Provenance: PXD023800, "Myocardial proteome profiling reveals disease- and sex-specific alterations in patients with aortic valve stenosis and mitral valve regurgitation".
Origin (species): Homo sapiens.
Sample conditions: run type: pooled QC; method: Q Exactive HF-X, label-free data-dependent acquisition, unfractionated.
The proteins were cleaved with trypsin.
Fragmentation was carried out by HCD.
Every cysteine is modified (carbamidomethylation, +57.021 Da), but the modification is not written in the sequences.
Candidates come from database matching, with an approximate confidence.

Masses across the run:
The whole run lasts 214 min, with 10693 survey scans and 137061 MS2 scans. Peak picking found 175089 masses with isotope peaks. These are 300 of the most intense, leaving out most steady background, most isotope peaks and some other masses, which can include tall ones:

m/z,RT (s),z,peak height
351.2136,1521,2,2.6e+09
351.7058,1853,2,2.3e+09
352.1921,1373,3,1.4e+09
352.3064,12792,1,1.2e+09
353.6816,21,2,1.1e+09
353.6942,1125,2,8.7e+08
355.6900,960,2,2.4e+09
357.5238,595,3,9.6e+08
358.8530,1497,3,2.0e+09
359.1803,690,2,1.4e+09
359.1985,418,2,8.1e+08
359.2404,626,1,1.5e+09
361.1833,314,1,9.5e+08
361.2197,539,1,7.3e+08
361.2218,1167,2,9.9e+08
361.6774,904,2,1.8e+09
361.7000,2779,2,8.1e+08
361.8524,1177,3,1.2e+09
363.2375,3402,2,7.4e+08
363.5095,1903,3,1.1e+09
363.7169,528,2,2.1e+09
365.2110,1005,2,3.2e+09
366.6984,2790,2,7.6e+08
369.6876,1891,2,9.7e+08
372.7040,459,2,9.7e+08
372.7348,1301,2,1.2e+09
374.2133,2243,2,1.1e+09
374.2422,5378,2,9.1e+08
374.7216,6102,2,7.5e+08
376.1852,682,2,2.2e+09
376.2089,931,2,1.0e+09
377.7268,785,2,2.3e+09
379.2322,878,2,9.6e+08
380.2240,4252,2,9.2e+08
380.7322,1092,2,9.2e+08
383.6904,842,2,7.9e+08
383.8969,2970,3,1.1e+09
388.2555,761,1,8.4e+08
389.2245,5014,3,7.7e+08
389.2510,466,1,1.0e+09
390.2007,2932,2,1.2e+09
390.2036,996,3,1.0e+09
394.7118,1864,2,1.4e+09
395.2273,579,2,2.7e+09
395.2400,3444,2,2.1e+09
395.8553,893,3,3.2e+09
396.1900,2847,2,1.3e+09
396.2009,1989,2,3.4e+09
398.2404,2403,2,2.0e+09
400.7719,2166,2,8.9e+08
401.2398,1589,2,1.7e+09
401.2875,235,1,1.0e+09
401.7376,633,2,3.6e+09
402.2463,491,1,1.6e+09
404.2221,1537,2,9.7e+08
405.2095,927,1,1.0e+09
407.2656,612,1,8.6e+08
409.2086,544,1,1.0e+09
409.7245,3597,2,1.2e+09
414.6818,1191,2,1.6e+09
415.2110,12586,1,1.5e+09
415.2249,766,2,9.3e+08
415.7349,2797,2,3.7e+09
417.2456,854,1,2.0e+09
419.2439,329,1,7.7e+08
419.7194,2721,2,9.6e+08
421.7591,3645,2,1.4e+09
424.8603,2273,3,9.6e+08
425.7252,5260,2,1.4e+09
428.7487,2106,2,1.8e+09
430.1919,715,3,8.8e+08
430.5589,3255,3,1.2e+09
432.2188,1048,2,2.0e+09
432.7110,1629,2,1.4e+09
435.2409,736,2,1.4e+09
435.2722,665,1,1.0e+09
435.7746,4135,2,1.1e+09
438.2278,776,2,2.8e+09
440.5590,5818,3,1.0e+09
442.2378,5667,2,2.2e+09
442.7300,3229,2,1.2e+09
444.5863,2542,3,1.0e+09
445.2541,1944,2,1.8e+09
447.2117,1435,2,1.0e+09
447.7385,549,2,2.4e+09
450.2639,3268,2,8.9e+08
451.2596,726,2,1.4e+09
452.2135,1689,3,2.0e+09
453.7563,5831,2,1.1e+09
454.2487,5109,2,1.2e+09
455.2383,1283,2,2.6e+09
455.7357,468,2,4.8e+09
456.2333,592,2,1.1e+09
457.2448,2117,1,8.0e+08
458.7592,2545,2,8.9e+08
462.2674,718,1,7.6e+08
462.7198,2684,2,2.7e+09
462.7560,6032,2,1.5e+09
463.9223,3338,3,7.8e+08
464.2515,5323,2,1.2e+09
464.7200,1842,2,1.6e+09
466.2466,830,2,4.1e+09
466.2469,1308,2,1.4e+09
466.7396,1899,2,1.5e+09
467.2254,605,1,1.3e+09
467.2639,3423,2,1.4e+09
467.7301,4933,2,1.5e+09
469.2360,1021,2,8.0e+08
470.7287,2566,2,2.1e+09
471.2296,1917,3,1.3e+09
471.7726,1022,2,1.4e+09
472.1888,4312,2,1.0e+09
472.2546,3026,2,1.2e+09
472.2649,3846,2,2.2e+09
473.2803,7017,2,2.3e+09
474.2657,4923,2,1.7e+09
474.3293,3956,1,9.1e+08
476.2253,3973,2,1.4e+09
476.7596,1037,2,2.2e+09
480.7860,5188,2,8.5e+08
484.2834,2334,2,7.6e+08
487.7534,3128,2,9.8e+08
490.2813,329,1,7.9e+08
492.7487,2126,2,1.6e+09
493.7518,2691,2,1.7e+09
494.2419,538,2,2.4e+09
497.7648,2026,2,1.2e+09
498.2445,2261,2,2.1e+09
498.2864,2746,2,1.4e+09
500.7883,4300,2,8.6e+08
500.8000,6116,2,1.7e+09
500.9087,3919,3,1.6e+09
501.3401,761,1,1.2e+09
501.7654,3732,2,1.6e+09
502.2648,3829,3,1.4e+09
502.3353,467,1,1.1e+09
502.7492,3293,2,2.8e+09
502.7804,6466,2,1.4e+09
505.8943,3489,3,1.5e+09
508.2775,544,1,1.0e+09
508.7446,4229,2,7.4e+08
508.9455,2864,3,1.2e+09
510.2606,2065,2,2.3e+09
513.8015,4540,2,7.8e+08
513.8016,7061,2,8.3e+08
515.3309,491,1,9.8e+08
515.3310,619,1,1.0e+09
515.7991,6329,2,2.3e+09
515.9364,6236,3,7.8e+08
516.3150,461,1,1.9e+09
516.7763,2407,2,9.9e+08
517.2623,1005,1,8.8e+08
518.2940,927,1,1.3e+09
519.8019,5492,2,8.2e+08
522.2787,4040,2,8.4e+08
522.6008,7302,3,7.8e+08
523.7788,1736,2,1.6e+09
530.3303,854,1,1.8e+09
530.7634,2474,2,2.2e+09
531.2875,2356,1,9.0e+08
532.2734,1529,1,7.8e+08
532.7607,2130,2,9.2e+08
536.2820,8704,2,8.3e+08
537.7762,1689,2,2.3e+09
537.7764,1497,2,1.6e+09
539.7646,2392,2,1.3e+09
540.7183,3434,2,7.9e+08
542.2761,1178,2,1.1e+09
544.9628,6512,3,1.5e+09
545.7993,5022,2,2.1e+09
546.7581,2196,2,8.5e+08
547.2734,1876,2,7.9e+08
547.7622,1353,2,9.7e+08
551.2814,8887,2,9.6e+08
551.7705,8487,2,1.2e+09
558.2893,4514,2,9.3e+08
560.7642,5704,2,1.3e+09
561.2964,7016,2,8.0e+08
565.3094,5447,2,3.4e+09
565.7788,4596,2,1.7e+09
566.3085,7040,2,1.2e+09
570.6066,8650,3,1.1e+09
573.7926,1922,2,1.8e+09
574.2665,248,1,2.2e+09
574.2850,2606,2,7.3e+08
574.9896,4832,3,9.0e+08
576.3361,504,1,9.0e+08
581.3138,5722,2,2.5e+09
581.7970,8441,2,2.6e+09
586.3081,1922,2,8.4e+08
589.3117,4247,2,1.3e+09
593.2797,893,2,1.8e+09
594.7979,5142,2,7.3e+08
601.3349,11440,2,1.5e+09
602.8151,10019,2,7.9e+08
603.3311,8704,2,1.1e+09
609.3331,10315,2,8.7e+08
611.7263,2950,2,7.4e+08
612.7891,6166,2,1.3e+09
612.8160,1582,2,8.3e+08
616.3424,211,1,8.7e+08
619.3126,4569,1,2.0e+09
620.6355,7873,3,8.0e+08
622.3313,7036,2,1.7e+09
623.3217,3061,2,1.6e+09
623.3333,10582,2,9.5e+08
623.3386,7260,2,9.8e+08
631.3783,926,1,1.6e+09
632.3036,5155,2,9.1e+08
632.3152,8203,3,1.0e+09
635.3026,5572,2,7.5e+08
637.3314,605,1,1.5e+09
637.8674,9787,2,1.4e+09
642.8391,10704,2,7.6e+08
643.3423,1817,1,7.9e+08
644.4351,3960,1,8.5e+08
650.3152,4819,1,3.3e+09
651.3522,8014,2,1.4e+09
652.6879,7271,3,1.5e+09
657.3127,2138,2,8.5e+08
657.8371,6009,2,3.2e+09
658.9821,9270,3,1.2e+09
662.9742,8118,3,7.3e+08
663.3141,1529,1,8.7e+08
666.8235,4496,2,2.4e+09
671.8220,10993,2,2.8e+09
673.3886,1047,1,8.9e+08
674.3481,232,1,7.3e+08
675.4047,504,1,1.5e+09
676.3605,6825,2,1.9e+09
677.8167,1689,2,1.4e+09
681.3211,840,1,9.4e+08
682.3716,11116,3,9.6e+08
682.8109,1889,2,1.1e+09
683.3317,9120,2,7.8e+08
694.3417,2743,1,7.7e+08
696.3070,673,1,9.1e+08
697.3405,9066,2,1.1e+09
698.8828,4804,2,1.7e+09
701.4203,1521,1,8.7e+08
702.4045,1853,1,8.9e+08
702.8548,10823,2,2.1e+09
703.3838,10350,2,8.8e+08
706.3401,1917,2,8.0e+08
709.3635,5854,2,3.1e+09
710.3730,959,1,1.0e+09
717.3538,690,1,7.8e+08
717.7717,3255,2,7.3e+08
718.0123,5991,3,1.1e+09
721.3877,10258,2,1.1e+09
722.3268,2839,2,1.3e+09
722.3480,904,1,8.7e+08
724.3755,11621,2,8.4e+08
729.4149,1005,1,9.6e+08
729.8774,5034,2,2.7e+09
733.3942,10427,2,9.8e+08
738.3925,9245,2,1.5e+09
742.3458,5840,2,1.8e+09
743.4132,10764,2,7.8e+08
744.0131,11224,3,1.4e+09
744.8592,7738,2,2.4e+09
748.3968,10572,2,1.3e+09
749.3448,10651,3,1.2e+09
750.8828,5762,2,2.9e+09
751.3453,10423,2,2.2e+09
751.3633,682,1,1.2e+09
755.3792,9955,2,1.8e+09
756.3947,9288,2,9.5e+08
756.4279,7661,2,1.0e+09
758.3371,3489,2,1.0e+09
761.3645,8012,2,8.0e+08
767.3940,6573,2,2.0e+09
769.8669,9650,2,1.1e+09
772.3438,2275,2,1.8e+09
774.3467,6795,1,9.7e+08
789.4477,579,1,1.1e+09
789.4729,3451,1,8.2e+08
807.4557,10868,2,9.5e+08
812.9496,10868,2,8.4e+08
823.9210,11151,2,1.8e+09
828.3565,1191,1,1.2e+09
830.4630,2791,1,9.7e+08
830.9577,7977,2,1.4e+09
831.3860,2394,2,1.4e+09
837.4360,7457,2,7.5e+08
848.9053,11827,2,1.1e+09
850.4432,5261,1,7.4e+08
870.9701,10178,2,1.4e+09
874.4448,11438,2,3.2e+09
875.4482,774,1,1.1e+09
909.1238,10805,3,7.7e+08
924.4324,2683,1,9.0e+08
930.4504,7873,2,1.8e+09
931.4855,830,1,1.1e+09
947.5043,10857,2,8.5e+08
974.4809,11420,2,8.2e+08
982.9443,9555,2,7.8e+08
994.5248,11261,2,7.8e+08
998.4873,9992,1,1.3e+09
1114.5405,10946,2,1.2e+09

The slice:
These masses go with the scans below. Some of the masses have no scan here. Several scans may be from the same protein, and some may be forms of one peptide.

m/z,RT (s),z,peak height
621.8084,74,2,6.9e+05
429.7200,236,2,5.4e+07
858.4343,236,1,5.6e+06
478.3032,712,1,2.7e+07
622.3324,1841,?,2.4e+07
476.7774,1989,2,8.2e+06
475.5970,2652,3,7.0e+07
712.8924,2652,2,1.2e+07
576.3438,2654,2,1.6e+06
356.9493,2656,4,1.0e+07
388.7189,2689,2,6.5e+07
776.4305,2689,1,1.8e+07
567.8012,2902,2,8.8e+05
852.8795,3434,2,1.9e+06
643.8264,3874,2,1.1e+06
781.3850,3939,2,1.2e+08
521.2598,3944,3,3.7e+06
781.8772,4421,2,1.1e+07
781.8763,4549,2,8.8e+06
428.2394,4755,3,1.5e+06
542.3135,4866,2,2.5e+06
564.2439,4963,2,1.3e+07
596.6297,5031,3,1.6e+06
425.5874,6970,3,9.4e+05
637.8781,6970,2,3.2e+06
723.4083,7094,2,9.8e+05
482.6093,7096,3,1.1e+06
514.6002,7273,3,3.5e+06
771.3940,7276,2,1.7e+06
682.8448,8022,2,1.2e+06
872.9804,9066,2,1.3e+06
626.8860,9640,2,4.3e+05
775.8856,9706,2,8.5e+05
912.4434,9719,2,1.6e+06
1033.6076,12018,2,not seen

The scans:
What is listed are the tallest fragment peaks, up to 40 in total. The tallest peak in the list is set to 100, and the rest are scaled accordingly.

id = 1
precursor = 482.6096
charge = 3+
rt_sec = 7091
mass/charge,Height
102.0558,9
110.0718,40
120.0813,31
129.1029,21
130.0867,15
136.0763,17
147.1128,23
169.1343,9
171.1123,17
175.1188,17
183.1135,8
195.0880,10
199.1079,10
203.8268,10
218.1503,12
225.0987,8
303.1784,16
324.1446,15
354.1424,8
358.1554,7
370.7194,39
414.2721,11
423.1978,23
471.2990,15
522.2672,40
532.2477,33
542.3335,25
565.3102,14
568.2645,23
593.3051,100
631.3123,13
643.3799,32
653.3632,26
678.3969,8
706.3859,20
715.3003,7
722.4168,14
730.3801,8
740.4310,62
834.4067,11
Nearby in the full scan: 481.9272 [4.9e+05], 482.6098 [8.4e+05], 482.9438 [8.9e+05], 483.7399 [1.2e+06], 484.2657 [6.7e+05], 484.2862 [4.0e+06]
Peptide call: HGLDVALPTAGPVAK - 99%
Protein: PGC-1 and ERR-induced regulator in muscle protein 1 (PERM1, Q5SV97)
Explained peaks: b6 (593.31); y8 (740.43); b5 (522.27); immonium H (110.07); y8 2+ (370.72); y7 (643.38); y6 (542.33); b4 (423.20); y1 (147.11); y1-H2O (129.10); b7 (706.39); int. GL (171.11); y5 (471.30); y1-NH3 (130.09); y8-H2O (722.42); b12 2+ (565.31); y2 (218.15); y4 (414.27); int. PT (199.11); b2 (195.09); a7 (678.40)

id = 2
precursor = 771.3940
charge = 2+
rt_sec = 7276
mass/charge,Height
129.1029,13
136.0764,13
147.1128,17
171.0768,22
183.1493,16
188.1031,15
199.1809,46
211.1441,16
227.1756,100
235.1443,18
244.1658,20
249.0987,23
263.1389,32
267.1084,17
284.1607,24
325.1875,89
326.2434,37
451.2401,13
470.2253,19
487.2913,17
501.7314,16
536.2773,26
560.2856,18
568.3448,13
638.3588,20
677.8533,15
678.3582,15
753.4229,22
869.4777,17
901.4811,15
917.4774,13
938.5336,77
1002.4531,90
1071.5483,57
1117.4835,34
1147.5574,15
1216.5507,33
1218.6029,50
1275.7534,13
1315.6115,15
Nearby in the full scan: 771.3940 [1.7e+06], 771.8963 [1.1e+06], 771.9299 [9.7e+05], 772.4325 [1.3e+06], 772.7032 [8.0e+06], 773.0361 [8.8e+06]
Peptide call: LLVVDPETDEHFK - 99%
Protein: Na(+)/H(+) exchange regulatory cofactor NHE-RF2 (NHERF2, Q15599)
Explained peaks: b2 (227.18); y8 (1002.45); a2 (199.18); b3 (326.24); y9 (1117.48); y10 (1216.55); y4 (560.29); y1 (147.11); y8 2+ (501.73); y11 (1315.61); y1-H2O (129.10)

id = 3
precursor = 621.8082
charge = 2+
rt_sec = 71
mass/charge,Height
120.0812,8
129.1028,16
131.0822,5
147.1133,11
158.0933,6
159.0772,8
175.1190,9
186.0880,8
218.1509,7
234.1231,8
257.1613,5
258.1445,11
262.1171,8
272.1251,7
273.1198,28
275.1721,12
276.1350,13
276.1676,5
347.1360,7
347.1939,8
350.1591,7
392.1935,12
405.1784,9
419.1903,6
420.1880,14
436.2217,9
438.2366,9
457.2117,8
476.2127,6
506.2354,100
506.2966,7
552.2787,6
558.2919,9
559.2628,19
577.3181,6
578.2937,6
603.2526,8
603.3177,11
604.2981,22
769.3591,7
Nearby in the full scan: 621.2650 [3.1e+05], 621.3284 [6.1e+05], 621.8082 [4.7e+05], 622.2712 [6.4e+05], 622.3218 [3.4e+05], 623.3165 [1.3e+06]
Peptide call: STTALHQENNK - 90%
Protein: Filamin A-interacting protein 1-like (FILIP1L, Q4L180)
Explained peaks: y1-H2O (129.10); y1 (147.11); b3-H2O (272.13); y6 (769.36); y10 2+ (578.29)

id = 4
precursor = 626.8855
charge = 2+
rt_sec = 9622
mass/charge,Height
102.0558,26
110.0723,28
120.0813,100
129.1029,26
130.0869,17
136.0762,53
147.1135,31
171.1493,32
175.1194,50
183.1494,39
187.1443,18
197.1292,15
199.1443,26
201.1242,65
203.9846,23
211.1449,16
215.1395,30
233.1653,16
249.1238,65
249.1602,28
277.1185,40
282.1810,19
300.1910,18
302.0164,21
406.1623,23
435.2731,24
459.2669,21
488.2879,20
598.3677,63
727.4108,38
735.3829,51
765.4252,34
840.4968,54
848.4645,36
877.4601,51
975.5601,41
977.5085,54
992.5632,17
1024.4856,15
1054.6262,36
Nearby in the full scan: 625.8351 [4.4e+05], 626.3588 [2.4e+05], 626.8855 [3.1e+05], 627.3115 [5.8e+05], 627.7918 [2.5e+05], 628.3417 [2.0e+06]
Peptide call: VVTLLEPLNVR - 98%
Protein: Uncharacterized protein C4orf54 (C4orf54, D6RIA3)
Explained peaks: y5 (598.37); y7 (840.50); y1 (175.12); y6 (727.41); y9 (1054.63); a2 (171.15); b2 (199.14); immonium E (102.06); b3-H2O (282.18); b3 (300.19)
Further peaks fit a co-eluting peptide: FEELNADLFR, 2+, precursor 627.31. Ions: b2 (277.12); b3 (406.16); y3 (435.27); y6 (735.38); y7 (848.46); y8 (977.51)

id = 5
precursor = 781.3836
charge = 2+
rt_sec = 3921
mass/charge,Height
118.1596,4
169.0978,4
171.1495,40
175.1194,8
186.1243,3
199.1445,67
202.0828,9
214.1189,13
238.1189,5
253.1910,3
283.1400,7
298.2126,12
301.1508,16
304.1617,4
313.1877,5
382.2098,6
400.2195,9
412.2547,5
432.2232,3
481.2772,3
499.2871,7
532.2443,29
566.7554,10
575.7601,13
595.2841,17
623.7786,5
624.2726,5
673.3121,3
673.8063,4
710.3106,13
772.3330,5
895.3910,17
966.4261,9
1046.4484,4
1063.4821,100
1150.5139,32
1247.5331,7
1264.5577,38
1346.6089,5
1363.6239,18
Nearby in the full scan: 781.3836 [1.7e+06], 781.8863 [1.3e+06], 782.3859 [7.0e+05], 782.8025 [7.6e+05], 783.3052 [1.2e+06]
Peptide call: VVVNSPANADYQER - 99%
Protein: Isoform 2 of LIM domain-binding protein 3 (LDB3, O75112-2)
Explained peaks: y9 (1063.48); b2 (199.14); a2 (171.15); y11 (1264.56); y10 (1150.51); y9 2+ (532.24); y12 (1363.62); y7 (895.39); y4 (595.28); int. VNS (301.15); int. VN (214.12); y5 (710.31); y10 2+ (575.76); b3 (298.21); y10-H2O 2+ (566.76); int. NS (202.08); y8 (966.43); int. VVNS (400.22); y1 (175.12); b5 (499.29); y11-NH3 (1247.53); int. PAN (283.14); int. VVN (313.19); y12-NH3 (1346.61); y11-NH3 2+ (624.27); b4 (412.25); y11-H2O 2+ (623.78); int. PA (169.10); y2 (304.16); y9-NH3 (1046.45); y12-NH3 2+ (673.81); y12-H2O 2+ (673.31); y3 (432.22); b5-H2O (481.28); int. VN-CO (186.12)

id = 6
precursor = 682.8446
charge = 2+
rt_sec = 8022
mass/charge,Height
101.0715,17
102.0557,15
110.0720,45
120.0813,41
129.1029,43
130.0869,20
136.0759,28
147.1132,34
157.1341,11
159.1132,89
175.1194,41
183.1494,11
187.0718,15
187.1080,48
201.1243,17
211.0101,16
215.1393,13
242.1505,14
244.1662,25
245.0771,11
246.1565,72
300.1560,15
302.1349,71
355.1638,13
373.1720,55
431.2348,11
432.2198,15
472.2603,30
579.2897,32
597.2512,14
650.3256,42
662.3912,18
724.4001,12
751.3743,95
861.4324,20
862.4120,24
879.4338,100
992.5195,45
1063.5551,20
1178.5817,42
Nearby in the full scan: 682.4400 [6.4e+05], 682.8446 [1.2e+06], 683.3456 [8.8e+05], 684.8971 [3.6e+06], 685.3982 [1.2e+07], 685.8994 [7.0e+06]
Peptide call: SVDALQTAFADAR - 99%
Protein: Perilipin-5 (PLIN5, Q00G26)
Explained peaks: y8 (879.43); y7 (751.37); a2 (159.11); y2 (246.16); b3 (302.13); b4 (373.17); b2 (187.11); y9 (992.52); y6 (650.33); y11 (1178.58); y1 (175.12); immonium F (120.08); y5 (579.29); y8-NH3 (862.41); y10 (1063.56); immonium Q (101.07); int. DA (187.07); int. DAL (300.16); y4 (432.22); int. LQ (242.15); b4-H2O (355.16)

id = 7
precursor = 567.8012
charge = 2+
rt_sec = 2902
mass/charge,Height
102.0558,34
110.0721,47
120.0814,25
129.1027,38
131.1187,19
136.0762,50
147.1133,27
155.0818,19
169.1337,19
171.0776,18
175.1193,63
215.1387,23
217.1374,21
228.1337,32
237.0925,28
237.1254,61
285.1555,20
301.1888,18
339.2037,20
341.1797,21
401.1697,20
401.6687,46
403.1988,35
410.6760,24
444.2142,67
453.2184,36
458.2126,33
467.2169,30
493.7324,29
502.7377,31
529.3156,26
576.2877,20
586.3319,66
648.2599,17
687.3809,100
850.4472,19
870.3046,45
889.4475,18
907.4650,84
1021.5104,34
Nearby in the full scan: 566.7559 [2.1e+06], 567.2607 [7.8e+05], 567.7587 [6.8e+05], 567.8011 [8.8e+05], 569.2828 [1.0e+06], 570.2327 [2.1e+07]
Peptide call: INGYTGPGTVR - 99%
Protein: Transcription factor p65 (RELA, Q04206)
Explained peaks: y7 (687.38); y9 (907.47); y6 (586.33); y1 (175.12); immonium Y (136.08); y10 (1021.51); b2 (228.13); y10-NH3 2+ (502.74); y5 (529.32); b3 (285.16); y8 (850.45); y9-H2O (889.45)

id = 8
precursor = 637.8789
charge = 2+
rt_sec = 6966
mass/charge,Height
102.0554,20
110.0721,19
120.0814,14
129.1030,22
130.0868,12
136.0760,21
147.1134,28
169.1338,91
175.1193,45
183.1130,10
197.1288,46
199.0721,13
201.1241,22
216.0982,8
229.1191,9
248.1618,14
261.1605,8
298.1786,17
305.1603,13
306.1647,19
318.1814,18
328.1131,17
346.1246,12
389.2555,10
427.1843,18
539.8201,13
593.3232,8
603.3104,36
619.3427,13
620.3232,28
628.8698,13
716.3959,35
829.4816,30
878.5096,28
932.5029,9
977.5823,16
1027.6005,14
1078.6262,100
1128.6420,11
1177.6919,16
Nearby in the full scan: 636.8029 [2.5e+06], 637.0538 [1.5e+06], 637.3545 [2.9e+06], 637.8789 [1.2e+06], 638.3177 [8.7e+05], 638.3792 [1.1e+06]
Peptide call: PVTVYRPTLTK - 99%
Protein: Isoform 3 of Periostin (POSTN, Q15063-3)
Explained peaks: y9 (1078.63); a2 (169.13); b2 (197.13); y1 (147.11); y7 (878.51); y1-H2O (129.10); int. VT (201.12); immonium Y (136.08); b3 (298.18); y8 (977.58); y10 (1177.69); b9 (1027.60); y2 (248.16); y9 2+ (539.82); precursor-H2O 2+ (628.87); y1-NH3 (130.09); b10 (1128.64); int. VT-H2O (183.11)

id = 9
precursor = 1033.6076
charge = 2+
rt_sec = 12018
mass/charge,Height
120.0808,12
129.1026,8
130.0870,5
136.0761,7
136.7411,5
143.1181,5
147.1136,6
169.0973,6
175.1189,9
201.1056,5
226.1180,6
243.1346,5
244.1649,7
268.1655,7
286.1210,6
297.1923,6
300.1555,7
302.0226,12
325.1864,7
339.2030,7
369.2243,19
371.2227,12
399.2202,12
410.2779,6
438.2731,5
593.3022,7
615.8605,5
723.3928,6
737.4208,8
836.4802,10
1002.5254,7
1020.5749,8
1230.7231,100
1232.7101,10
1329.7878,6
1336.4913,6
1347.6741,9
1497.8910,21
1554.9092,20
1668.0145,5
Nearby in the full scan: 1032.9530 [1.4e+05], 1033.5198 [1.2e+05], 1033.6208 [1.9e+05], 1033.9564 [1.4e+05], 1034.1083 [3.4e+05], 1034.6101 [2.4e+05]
Peptide call: LEGVLGPAVPLPLQALEPPR - 99%
Protein: PGC-1 and ERR-induced regulator in muscle protein 1 (PERM1, Q5SV97)
Explained peaks: y11 (1230.72); y14 (1497.89); y15 (1554.91); y3 (369.22); b4 (399.22); b9 (836.48); y1 (175.12); y9 (1020.57); b8 (737.42); b3 (300.16); int. PLQ (339.20); int. LGP (268.17); int. GPAV (325.19); int. PA (169.10); int. GPA (226.12); y12 (1329.79); y11 2+ (615.86); b2 (243.13); y16 (1668.01)

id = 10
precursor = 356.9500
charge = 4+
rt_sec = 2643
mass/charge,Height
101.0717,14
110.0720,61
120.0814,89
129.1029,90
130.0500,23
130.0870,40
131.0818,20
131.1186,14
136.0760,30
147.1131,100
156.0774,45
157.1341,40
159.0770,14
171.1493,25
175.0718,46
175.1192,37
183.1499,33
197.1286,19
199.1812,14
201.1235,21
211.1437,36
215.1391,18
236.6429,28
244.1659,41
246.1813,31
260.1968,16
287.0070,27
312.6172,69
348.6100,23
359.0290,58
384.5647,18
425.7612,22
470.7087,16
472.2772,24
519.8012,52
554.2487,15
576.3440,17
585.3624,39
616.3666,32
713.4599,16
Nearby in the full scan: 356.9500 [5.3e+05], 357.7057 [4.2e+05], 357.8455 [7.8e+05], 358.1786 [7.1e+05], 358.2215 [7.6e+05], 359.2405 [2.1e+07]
Peptide call: DSALSTHKPIEVK - 98%
Protein: Isoform 2 of LIM domain-binding protein 3 (LDB3, O75112-2) (or a close relative)
Explained peaks: y1 (147.11); y1-H2O (129.10); immonium H (110.07); y9 2+ (519.80); a2 (175.07); y1-NH3 (130.09); y5 (585.36); y2 (246.18); y7 2+ (425.76); y10 3+ (384.56); y10 2+ (576.34); y6 (713.46)

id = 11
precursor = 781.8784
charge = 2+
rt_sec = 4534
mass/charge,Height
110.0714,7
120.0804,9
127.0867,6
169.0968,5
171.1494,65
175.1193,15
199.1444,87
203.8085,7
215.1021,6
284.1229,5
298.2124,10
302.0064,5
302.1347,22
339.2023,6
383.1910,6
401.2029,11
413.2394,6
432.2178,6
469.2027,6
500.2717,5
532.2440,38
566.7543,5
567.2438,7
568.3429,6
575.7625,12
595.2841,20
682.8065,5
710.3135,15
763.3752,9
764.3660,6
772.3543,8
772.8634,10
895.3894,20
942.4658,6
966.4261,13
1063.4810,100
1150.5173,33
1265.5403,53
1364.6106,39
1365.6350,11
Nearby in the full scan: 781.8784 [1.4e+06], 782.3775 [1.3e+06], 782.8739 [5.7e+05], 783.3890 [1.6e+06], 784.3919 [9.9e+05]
Against scan 5, this peptide measures about 0.99 Da heavier. Shared peaks include that scan's y4, y5, y7, y8, y9, y9 2+, y10 and y10 2+. Moved by the same mass: that scan's b4 to 413.24, b5 to 500.27, y11 to 1265.54, y12 to 1364.61.
Peptide call: VVVN[Deamidated]SPANADYQER - 99%
Protein: Isoform 2 of LIM domain-binding protein 3 (LDB3, O75112-2)
Explained peaks: y9 (1063.48); b2 (199.14); a2 (171.15); y11 (1265.54); y12 (1364.61); y9 2+ (532.24); y10 (1150.52); int. VN[Deamidated]S (302.13); y4 (595.28); y7 (895.39); y5 (710.31); y1 (175.12); y8 (966.43); y10 2+ (575.76); int. VVN[Deamidated]S (401.20); precursor-H2O 2+ (772.86); b3 (298.21); y10-NH3 2+ (567.24); int. PANAD (469.20); b4 (413.24); int. VN[Deamidated] (215.10); y3 (432.22); int. VN[Deamidated]S-H2O (284.12); y12 2+ (682.81); b5 (500.27); y10-H2O 2+ (566.75); int. PA (169.10)

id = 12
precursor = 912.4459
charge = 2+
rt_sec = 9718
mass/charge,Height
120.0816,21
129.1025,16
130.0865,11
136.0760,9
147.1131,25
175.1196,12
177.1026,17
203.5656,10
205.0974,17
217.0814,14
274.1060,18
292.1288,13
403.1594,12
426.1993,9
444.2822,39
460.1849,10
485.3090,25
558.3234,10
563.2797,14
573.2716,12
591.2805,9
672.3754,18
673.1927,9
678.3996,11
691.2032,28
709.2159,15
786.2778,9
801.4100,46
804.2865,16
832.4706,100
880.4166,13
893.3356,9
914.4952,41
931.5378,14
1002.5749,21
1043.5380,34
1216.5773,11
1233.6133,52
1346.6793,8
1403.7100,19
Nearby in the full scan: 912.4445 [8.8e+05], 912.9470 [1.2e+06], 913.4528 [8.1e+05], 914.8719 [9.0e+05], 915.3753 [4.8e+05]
Peptide call: unidentified

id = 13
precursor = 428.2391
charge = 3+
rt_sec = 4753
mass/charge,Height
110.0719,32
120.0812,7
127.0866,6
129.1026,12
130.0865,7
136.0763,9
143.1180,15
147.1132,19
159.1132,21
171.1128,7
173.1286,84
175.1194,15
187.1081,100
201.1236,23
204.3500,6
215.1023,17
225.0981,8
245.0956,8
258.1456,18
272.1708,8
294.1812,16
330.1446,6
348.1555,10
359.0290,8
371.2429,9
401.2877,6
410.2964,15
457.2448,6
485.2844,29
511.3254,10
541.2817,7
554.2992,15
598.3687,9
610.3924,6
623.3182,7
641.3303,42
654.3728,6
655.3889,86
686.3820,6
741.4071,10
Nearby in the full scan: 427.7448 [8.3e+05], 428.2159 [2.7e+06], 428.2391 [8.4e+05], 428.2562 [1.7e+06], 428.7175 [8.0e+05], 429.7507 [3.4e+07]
Peptide call: SVSHAVDVVLEK - 60%
Protein: Perilipin-5 (PLIN5, Q00G26), if the peptide is right
Explained peaks: b2 (187.11); immonium H (110.07); a2 (159.11); y1 (147.11); y2-H2O (258.15); y1-H2O (129.10); y1-NH3 (130.09)

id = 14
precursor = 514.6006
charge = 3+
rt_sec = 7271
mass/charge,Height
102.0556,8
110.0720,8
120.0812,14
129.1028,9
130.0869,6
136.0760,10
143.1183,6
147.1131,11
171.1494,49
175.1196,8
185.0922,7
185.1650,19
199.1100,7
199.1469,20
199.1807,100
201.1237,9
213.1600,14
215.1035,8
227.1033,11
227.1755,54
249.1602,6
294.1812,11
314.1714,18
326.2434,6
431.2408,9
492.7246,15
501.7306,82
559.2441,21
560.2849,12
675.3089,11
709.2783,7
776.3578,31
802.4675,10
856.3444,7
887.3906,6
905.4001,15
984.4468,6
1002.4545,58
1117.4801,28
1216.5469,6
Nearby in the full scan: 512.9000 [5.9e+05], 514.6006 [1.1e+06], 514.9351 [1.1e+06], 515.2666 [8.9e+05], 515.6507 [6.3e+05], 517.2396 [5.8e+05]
The same neutral mass as scan 2, at another charge and at about the same time. Recurring here: that scan's b2, b3, y1, y4, y8, y8 2+, y9 and y10.
Peptide call: LLVVDPETDEHFK - 99%
Protein: Na(+)/H(+) exchange regulatory cofactor NHE-RF2 (NHERF2, Q15599)
Explained peaks: a2 (199.18); y8 2+ (501.73); y8 (1002.45); b2 (227.18); y6 (776.36); y9 (1117.48); y9 2+ (559.24); int. LV-CO (185.17); int. VVD (314.17); y7 (905.40); y8-H2O 2+ (492.72); int. LV (213.16); immonium F (120.08); y4 (560.28); int. PE (227.10); y1 (147.11); y5 (675.31); y2 (294.18); y1-H2O (129.10); y3 (431.24); immonium E (102.06); int. VD (215.10); immonium H (110.07); int. PETDEH (709.28); y8-H2O (984.45); b3 (326.24); y1-NH3 (130.09); y7-H2O (887.39); y10 (1216.55)

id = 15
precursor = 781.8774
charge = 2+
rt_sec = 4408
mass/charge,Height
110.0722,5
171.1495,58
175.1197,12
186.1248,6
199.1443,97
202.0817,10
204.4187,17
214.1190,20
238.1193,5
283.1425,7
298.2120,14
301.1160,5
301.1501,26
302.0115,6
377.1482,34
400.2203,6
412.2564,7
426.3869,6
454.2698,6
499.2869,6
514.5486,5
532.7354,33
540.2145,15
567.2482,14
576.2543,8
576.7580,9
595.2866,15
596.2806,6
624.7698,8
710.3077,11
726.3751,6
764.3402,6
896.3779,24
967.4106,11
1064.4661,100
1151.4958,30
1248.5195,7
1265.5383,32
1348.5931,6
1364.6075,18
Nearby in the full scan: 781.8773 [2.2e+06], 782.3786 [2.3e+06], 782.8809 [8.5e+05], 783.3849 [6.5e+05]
Same precursor as scan 11, but 2 min earlier. A modification may sit on another residue here, which would move the fragments between the two sites. The peaks in common include that scan's b2, b3, y1, y4, y5, y11 and y12.
Peptide call: VVVNSPAN[Deamidated]ADYQER - 95%
Protein: Isoform 2 of LIM domain-binding protein 3 (LDB3, O75112-2)
Explained peaks: y9 (1064.47); b2 (199.14); a2 (171.15); y9 2+ (532.74); y11 (1265.54); y10 (1151.50); int. VNS (301.15); y7 (896.38); int. VN (214.12); y12 (1364.61); y4 (595.29); y10-H2O 2+ (567.25); b3 (298.21); y1 (175.12); y5 (710.31); y8 (967.41); int. NS (202.08); y10 2+ 13C (576.76); y10 2+ (576.25); int. VNS-H2O (283.14); y11-NH3 (1248.52); b4 (412.26); int. VN-CO (186.12); int. VVNS (400.22); b5 (499.29)

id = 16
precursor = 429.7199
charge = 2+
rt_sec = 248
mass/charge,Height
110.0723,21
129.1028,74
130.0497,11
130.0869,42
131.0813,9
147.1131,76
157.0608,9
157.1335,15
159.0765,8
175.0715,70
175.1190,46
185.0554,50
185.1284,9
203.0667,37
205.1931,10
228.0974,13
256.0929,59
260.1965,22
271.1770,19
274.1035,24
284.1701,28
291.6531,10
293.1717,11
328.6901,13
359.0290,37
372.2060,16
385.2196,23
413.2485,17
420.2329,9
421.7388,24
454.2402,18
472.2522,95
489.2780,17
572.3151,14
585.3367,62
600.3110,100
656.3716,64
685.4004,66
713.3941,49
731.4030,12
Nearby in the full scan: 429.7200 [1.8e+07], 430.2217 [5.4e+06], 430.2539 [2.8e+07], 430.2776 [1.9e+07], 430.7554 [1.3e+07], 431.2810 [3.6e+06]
Peptide call: DSALSTHK - 99%
Protein: Isoform 2 of LIM domain-binding protein 3 (LDB3, O75112-2) (or a close relative)
Explained peaks: y4 (472.25); y1 (147.11); y1-H2O (129.10); a2 (175.07); y6 (656.37); y5 (585.34); b3-H2O (256.09); b2-H2O (185.06); y1-NH3 (130.09); b2 (203.07); y2 (284.17); b3 (274.10); y3 (385.22); immonium H (110.07); y4-H2O (454.24); y7 2+ (372.21); int. AL-CO (157.13); y6 2+ (328.69); y5 2+ (293.17); int. SA-CO (131.08); int. AL (185.13); int. SA (159.08)

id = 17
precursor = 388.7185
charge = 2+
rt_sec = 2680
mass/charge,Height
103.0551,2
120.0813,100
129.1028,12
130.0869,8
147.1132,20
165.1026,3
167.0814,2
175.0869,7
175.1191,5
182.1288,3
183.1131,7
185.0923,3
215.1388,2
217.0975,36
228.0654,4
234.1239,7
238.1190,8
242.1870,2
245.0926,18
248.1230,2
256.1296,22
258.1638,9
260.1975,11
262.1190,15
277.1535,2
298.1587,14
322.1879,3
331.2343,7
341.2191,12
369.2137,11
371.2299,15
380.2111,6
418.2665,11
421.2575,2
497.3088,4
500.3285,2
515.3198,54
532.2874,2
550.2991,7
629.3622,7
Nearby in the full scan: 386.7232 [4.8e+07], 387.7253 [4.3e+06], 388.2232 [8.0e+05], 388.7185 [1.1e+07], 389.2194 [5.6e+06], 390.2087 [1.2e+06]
Peptide call: FNPSALK - 99%
Protein: Isoform 2 of LIM domain-binding protein 3 (LDB3, O75112-2) (or a close relative)
Explained peaks: immonium F (120.08); y5 (515.32); int. PSA (256.13); y1 (147.11); b2-NH3 (245.09); b2 (262.12); y1-H2O (129.10); int. PSAL (369.21); y2 (260.20); y4 (418.27); y5 2+ (258.16); y1-NH3 (130.09); int. PSA-H2O (238.12); y3 (331.23); a2 (234.12); y6 (629.36); y5-H2O (497.31); int. PS (185.09); int. PS-H2O (167.08); y2-H2O (242.19)

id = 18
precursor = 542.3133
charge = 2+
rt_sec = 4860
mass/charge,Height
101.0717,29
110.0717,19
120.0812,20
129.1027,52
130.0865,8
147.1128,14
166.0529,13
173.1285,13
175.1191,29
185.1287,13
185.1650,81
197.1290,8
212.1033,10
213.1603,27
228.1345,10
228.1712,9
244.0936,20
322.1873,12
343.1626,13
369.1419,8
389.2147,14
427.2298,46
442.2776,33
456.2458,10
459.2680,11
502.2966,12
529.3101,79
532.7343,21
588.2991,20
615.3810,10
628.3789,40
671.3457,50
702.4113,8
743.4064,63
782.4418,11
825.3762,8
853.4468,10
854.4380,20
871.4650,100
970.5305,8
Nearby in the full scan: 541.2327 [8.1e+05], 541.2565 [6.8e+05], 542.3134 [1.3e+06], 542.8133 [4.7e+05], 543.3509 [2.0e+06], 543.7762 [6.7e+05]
Peptide call: LVQDVSGPLR - 99%
Protein: a variant or close relative of Na(+)/H(+) exchange regulatory cofactor NHE-RF2 (NHERF2, Q15599)
Explained peaks: y8 (871.47); a2 (185.17); y5 (529.31); y7 (743.41); y8-H2O 2+ (427.23); y6 (628.38); y4 (442.28); immonium Q (101.07); y1 (175.12); b2 (213.16); int. QD (244.09); y8-NH3 (854.44); int. VQD (343.16); b4 (456.25); y8-H2O (853.45); int. VQ (228.13); y9 (970.53)

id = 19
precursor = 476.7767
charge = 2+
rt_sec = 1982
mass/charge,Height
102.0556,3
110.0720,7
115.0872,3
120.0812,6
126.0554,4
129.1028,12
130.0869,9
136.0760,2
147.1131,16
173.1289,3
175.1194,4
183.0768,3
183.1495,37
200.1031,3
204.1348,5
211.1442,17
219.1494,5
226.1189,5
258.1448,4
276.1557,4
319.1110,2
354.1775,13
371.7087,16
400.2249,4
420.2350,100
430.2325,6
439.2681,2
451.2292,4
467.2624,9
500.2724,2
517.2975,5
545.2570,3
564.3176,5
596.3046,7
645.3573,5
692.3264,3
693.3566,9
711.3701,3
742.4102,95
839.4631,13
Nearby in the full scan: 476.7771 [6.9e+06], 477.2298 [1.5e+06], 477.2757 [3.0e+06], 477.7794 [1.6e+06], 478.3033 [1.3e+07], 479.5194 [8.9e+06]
Peptide call: LPPQQIEK - 99%
Protein: F-actin-capping protein subunit beta (CAPZB, P47756)
Explained peaks: y7 2+ (420.24); y6 (742.41); a2 (183.15); b2 (211.14); y6 2+ (371.71); y1 (147.11); int. PQQ (354.18); y7 (839.46); y1-H2O (129.10); y1-NH3 (130.09); int. PPQQIE (693.36); int. PQQI (467.26); int. PQQIE (596.30); b5 (564.32); y4 (517.30); int. PQ (226.12); y5 (645.36); y2 (276.16); int. PPQQ (451.23); y2-H2O (258.14); immonium E (102.06); y4-NH3 (500.27)

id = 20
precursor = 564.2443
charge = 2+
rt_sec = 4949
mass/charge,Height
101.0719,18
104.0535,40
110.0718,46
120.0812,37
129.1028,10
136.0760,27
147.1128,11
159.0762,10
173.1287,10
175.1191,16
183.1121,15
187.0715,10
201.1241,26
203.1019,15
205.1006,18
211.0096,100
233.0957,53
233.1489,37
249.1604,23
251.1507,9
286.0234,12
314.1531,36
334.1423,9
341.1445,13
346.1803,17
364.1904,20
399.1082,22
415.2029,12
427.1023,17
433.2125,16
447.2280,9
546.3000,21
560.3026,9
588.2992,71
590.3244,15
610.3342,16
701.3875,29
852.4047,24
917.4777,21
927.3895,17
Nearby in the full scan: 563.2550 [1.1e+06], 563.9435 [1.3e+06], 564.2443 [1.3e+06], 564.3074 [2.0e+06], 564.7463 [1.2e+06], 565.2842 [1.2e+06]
Peptide call: not identified

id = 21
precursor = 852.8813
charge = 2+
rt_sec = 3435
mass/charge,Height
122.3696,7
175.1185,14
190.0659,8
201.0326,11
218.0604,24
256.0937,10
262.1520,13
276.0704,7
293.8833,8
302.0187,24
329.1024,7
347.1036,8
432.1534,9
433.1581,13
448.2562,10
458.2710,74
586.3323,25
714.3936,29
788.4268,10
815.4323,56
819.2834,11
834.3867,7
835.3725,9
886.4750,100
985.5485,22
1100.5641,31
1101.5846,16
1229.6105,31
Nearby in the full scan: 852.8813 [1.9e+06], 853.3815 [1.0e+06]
Peptide call: GCEEEDVATQQPVSR - 99%
Protein: PGC-1 and ERR-induced regulator in muscle protein 1 (PERM1, Q5SV97)
Explained peaks: y8 (886.48); y4 (458.27); y7 (815.43); y11 (1229.61); y10 (1100.56); y6 (714.39); y5 (586.33); b2 (218.06); y9 (985.55); y1 (175.12); y2 (262.15); b7 (819.28); a2 (190.07); b3 (347.10)

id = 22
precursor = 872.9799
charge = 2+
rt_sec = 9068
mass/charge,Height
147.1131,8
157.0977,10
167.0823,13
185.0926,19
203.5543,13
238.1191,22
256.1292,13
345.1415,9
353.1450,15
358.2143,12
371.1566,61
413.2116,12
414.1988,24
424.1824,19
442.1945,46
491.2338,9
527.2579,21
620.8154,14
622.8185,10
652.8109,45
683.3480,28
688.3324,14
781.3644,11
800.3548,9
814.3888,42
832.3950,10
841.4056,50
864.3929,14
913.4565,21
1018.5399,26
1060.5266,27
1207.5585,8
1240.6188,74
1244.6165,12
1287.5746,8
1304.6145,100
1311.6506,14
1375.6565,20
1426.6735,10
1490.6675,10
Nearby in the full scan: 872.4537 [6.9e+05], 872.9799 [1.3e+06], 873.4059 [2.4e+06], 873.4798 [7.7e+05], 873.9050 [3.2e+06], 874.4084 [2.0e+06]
Peptide call: LPFLQQPSETVVTSAK - 60%
Protein: Perilipin-5 (PLIN5, Q00G26), if the peptide is right
Explained peaks: y10 (1018.54); b3 (358.21); y1 (147.11)

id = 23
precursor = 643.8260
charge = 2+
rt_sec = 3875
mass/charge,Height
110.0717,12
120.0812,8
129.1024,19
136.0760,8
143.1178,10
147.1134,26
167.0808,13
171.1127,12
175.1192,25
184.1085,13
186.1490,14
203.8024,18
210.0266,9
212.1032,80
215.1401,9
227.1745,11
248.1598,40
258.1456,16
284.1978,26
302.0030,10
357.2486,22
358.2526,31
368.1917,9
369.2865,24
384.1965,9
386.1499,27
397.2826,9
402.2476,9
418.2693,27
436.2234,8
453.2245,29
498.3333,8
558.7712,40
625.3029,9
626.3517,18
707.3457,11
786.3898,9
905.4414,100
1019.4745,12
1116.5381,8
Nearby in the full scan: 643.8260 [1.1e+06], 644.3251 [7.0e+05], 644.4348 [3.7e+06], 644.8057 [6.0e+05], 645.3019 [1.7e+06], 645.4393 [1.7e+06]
Peptide call: VAPNPTGVDSAMK - 99%
Protein: Epidermal growth factor-like protein 7 (EGFL7, Q9UHF1)
Explained peaks: y9 (905.44); y11 2+ (558.77); y9 2+ (453.22); y1 (147.11); y1-H2O (129.10); int. TGV (258.15); b2 (171.11); y10 (1019.47); y7 (707.35); a2 (143.12); y4 (436.22); y11 (1116.54)

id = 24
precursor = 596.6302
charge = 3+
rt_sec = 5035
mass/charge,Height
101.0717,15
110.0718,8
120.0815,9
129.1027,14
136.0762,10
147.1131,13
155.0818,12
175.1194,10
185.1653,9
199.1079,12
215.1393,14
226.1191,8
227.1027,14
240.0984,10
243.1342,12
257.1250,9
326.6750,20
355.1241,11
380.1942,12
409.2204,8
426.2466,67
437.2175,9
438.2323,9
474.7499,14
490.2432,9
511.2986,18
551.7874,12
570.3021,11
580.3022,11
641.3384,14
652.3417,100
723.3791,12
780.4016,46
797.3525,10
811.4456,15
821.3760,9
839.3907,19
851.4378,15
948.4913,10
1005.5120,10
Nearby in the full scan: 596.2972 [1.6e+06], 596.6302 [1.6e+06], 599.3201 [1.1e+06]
Peptide call: AGQEELGPGPAGAPEPGPR picked at isotope +1 - 99%
Protein: PGC-1 and ERR-induced regulator in muscle protein 1 (PERM1, Q5SV97)
Explained peaks: y6 (652.34); y4 (426.25); y8 (780.40); y6 2+ (326.68); b9 (839.39); y9 (851.44); a2 (101.07); y10 2+ (474.75); int. EL-CO (215.14); int. PE (227.10); y12 2+ (551.79); int. EL (243.13); int. PGPAG (380.19); int. PE-CO (199.11); y7 (723.38); int. GP (155.08); y13 2+ (580.30); y1 (175.12); y11 (1005.51); b3-NH3 (240.10); y10 (948.49); b3 (257.13); b9-H2O (821.38); int. GPA (226.12); y4-NH3 (409.22)

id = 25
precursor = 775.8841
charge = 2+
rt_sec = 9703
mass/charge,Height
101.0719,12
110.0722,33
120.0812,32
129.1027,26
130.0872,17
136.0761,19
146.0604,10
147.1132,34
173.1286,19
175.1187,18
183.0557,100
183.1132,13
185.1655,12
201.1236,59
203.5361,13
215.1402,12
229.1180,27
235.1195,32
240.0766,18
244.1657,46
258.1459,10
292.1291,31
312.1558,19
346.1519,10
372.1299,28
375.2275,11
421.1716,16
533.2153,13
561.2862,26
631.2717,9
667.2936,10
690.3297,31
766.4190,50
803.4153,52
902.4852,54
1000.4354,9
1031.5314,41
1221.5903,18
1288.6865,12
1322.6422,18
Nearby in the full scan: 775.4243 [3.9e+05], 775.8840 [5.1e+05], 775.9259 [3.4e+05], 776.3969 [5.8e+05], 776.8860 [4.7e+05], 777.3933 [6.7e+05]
Peptide call: EVTW[Trp->Kynurenin]EVLEGEVEK - 90%
Protein: Lupus La protein (SSB, P05455)
Explained peaks: a2 (201.12); y8 (902.49); y7 (803.42); y9 (1031.53); y1 (147.11); y6 (690.33); int. TW[Trp->Kynurenin] (292.13); b2 (229.12); y1-H2O (129.10); y5 (561.29); b3-H2O (312.16); y11 (1322.64); y10 (1221.59); y1-NH3 (130.09); int. TW[Trp->Kynurenin]E (421.17); y3 (375.23); y2-H2O (258.15); b5-H2O (631.27)

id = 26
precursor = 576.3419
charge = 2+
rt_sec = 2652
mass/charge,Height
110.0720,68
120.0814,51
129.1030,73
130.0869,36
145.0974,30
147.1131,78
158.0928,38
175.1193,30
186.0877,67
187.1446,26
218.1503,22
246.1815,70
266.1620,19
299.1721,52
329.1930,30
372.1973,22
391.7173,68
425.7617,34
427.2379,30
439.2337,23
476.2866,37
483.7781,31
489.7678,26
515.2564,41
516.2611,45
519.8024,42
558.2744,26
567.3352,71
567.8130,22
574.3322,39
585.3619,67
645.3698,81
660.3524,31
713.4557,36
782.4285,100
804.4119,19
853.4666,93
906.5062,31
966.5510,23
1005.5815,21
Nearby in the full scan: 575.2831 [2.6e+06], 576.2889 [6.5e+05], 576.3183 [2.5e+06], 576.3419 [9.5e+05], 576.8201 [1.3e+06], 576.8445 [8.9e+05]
Against scan 10, this peptide measures about 273.10 Da lighter. The two peak together, so the shorter may have broken off the longer in the ion source. The peaks in common include that scan's y1, y2, y5, y6, y7 2+ and y9 2+.
Peptide call: LSTHKPIEVK - 99%
Protein: Isoform 2 of LIM domain-binding protein 3 (LDB3, O75112-2) (or a close relative)
Explained peaks: y1 (147.11); y1-H2O (129.10); y2 (246.18); immonium H (110.07); y5 (585.36); y9 2+ (519.80); y8 2+ (476.29); y1-NH3 (130.09); y6 (713.46); y7 2+ (425.76); b8 (906.51); b4 (439.23); b9 (1005.58)

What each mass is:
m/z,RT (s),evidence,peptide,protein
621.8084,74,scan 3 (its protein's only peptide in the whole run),STTALHQENNK,FILIP1L (rests on one peptide)
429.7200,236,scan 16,DSALSTHK,LDB3 (or a close relative)
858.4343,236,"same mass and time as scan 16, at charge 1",DSALSTHK,LDB3 (or a close relative)
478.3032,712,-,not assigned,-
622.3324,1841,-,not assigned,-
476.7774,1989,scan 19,LPPQQIEK,CAPZB
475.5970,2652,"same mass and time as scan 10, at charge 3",DSALSTHKPIEVK,LDB3 (or a close relative)
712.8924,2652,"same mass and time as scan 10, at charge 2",DSALSTHKPIEVK,LDB3 (or a close relative)
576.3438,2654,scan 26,LSTHKPIEVK,LDB3 (or a close relative)
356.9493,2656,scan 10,DSALSTHKPIEVK,LDB3 (or a close relative)
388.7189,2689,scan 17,FNPSALK,LDB3 (or a close relative)
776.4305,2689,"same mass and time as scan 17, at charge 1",FNPSALK,LDB3 (or a close relative)
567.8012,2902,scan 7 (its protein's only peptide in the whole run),INGYTGPGTVR,RELA (rests on one peptide)
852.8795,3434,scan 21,GCEEEDVATQQPVSR,PERM1
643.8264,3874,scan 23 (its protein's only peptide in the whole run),VAPNPTGVDSAMK,EGFL7 (rests on one peptide)
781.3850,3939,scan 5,VVVNSPANADYQER,LDB3
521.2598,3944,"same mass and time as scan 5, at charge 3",VVVNSPANADYQER,LDB3
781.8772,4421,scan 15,VVVNSPAN[Deamidated]ADYQER,LDB3
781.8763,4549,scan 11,VVVN[Deamidated]SPANADYQER,LDB3
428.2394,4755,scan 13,SVSHAVDVVLEK (uncertain),"PLIN5, if the peptide is right"
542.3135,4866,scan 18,LVQDVSGPLR,a variant or close relative of NHERF2
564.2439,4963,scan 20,not assigned,-
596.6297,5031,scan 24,AGQEELGPGPAGAPEPGPR picked at isotope +1,PERM1
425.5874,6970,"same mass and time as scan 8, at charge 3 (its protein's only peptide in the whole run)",PVTVYRPTLTK,POSTN (rests on one peptide)
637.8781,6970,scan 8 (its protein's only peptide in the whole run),PVTVYRPTLTK,POSTN (rests on one peptide)
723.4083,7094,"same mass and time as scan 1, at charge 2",HGLDVALPTAGPVAK,PERM1
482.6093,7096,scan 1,HGLDVALPTAGPVAK,PERM1
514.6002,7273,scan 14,LLVVDPETDEHFK,NHERF2
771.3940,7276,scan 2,LLVVDPETDEHFK,NHERF2
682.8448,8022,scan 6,SVDALQTAFADAR,PLIN5
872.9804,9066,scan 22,LPFLQQPSETVVTSAK (uncertain),"PLIN5, if the peptide is right"
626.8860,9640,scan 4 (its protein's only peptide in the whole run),VVTLLEPLNVR,C4orf54 (rests on one peptide)
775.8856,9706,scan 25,EVTW[Trp->Kynurenin]EVLEGEVEK,SSB
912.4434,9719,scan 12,not assigned,-
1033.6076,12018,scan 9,LEGVLGPAVPLPLQALEPPR,PERM1

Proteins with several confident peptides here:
- Scans 1, 9, 21 and 24: 4 peptides of PGC-1 and ERR-induced regulator in muscle protein 1 (PERM1, Q5SV97). These scans cover residues 73-87, 223-241, 408-422 and 670-689 of its 790 residues.
- Scans 2, 14 and 18: 2 peptides of Na(+)/H(+) exchange regulatory cofactor NHE-RF2 (NHERF2, Q15599) or of its close relatives.
- Scans 5, 10, 11, 15, 16, 17 and 26: 5 peptides of Isoform 2 of LIM domain-binding protein 3 (LDB3, O75112-2). These scans cover residues 108-141 of its 617 residues. 4 of the peptides could also come from a close relative.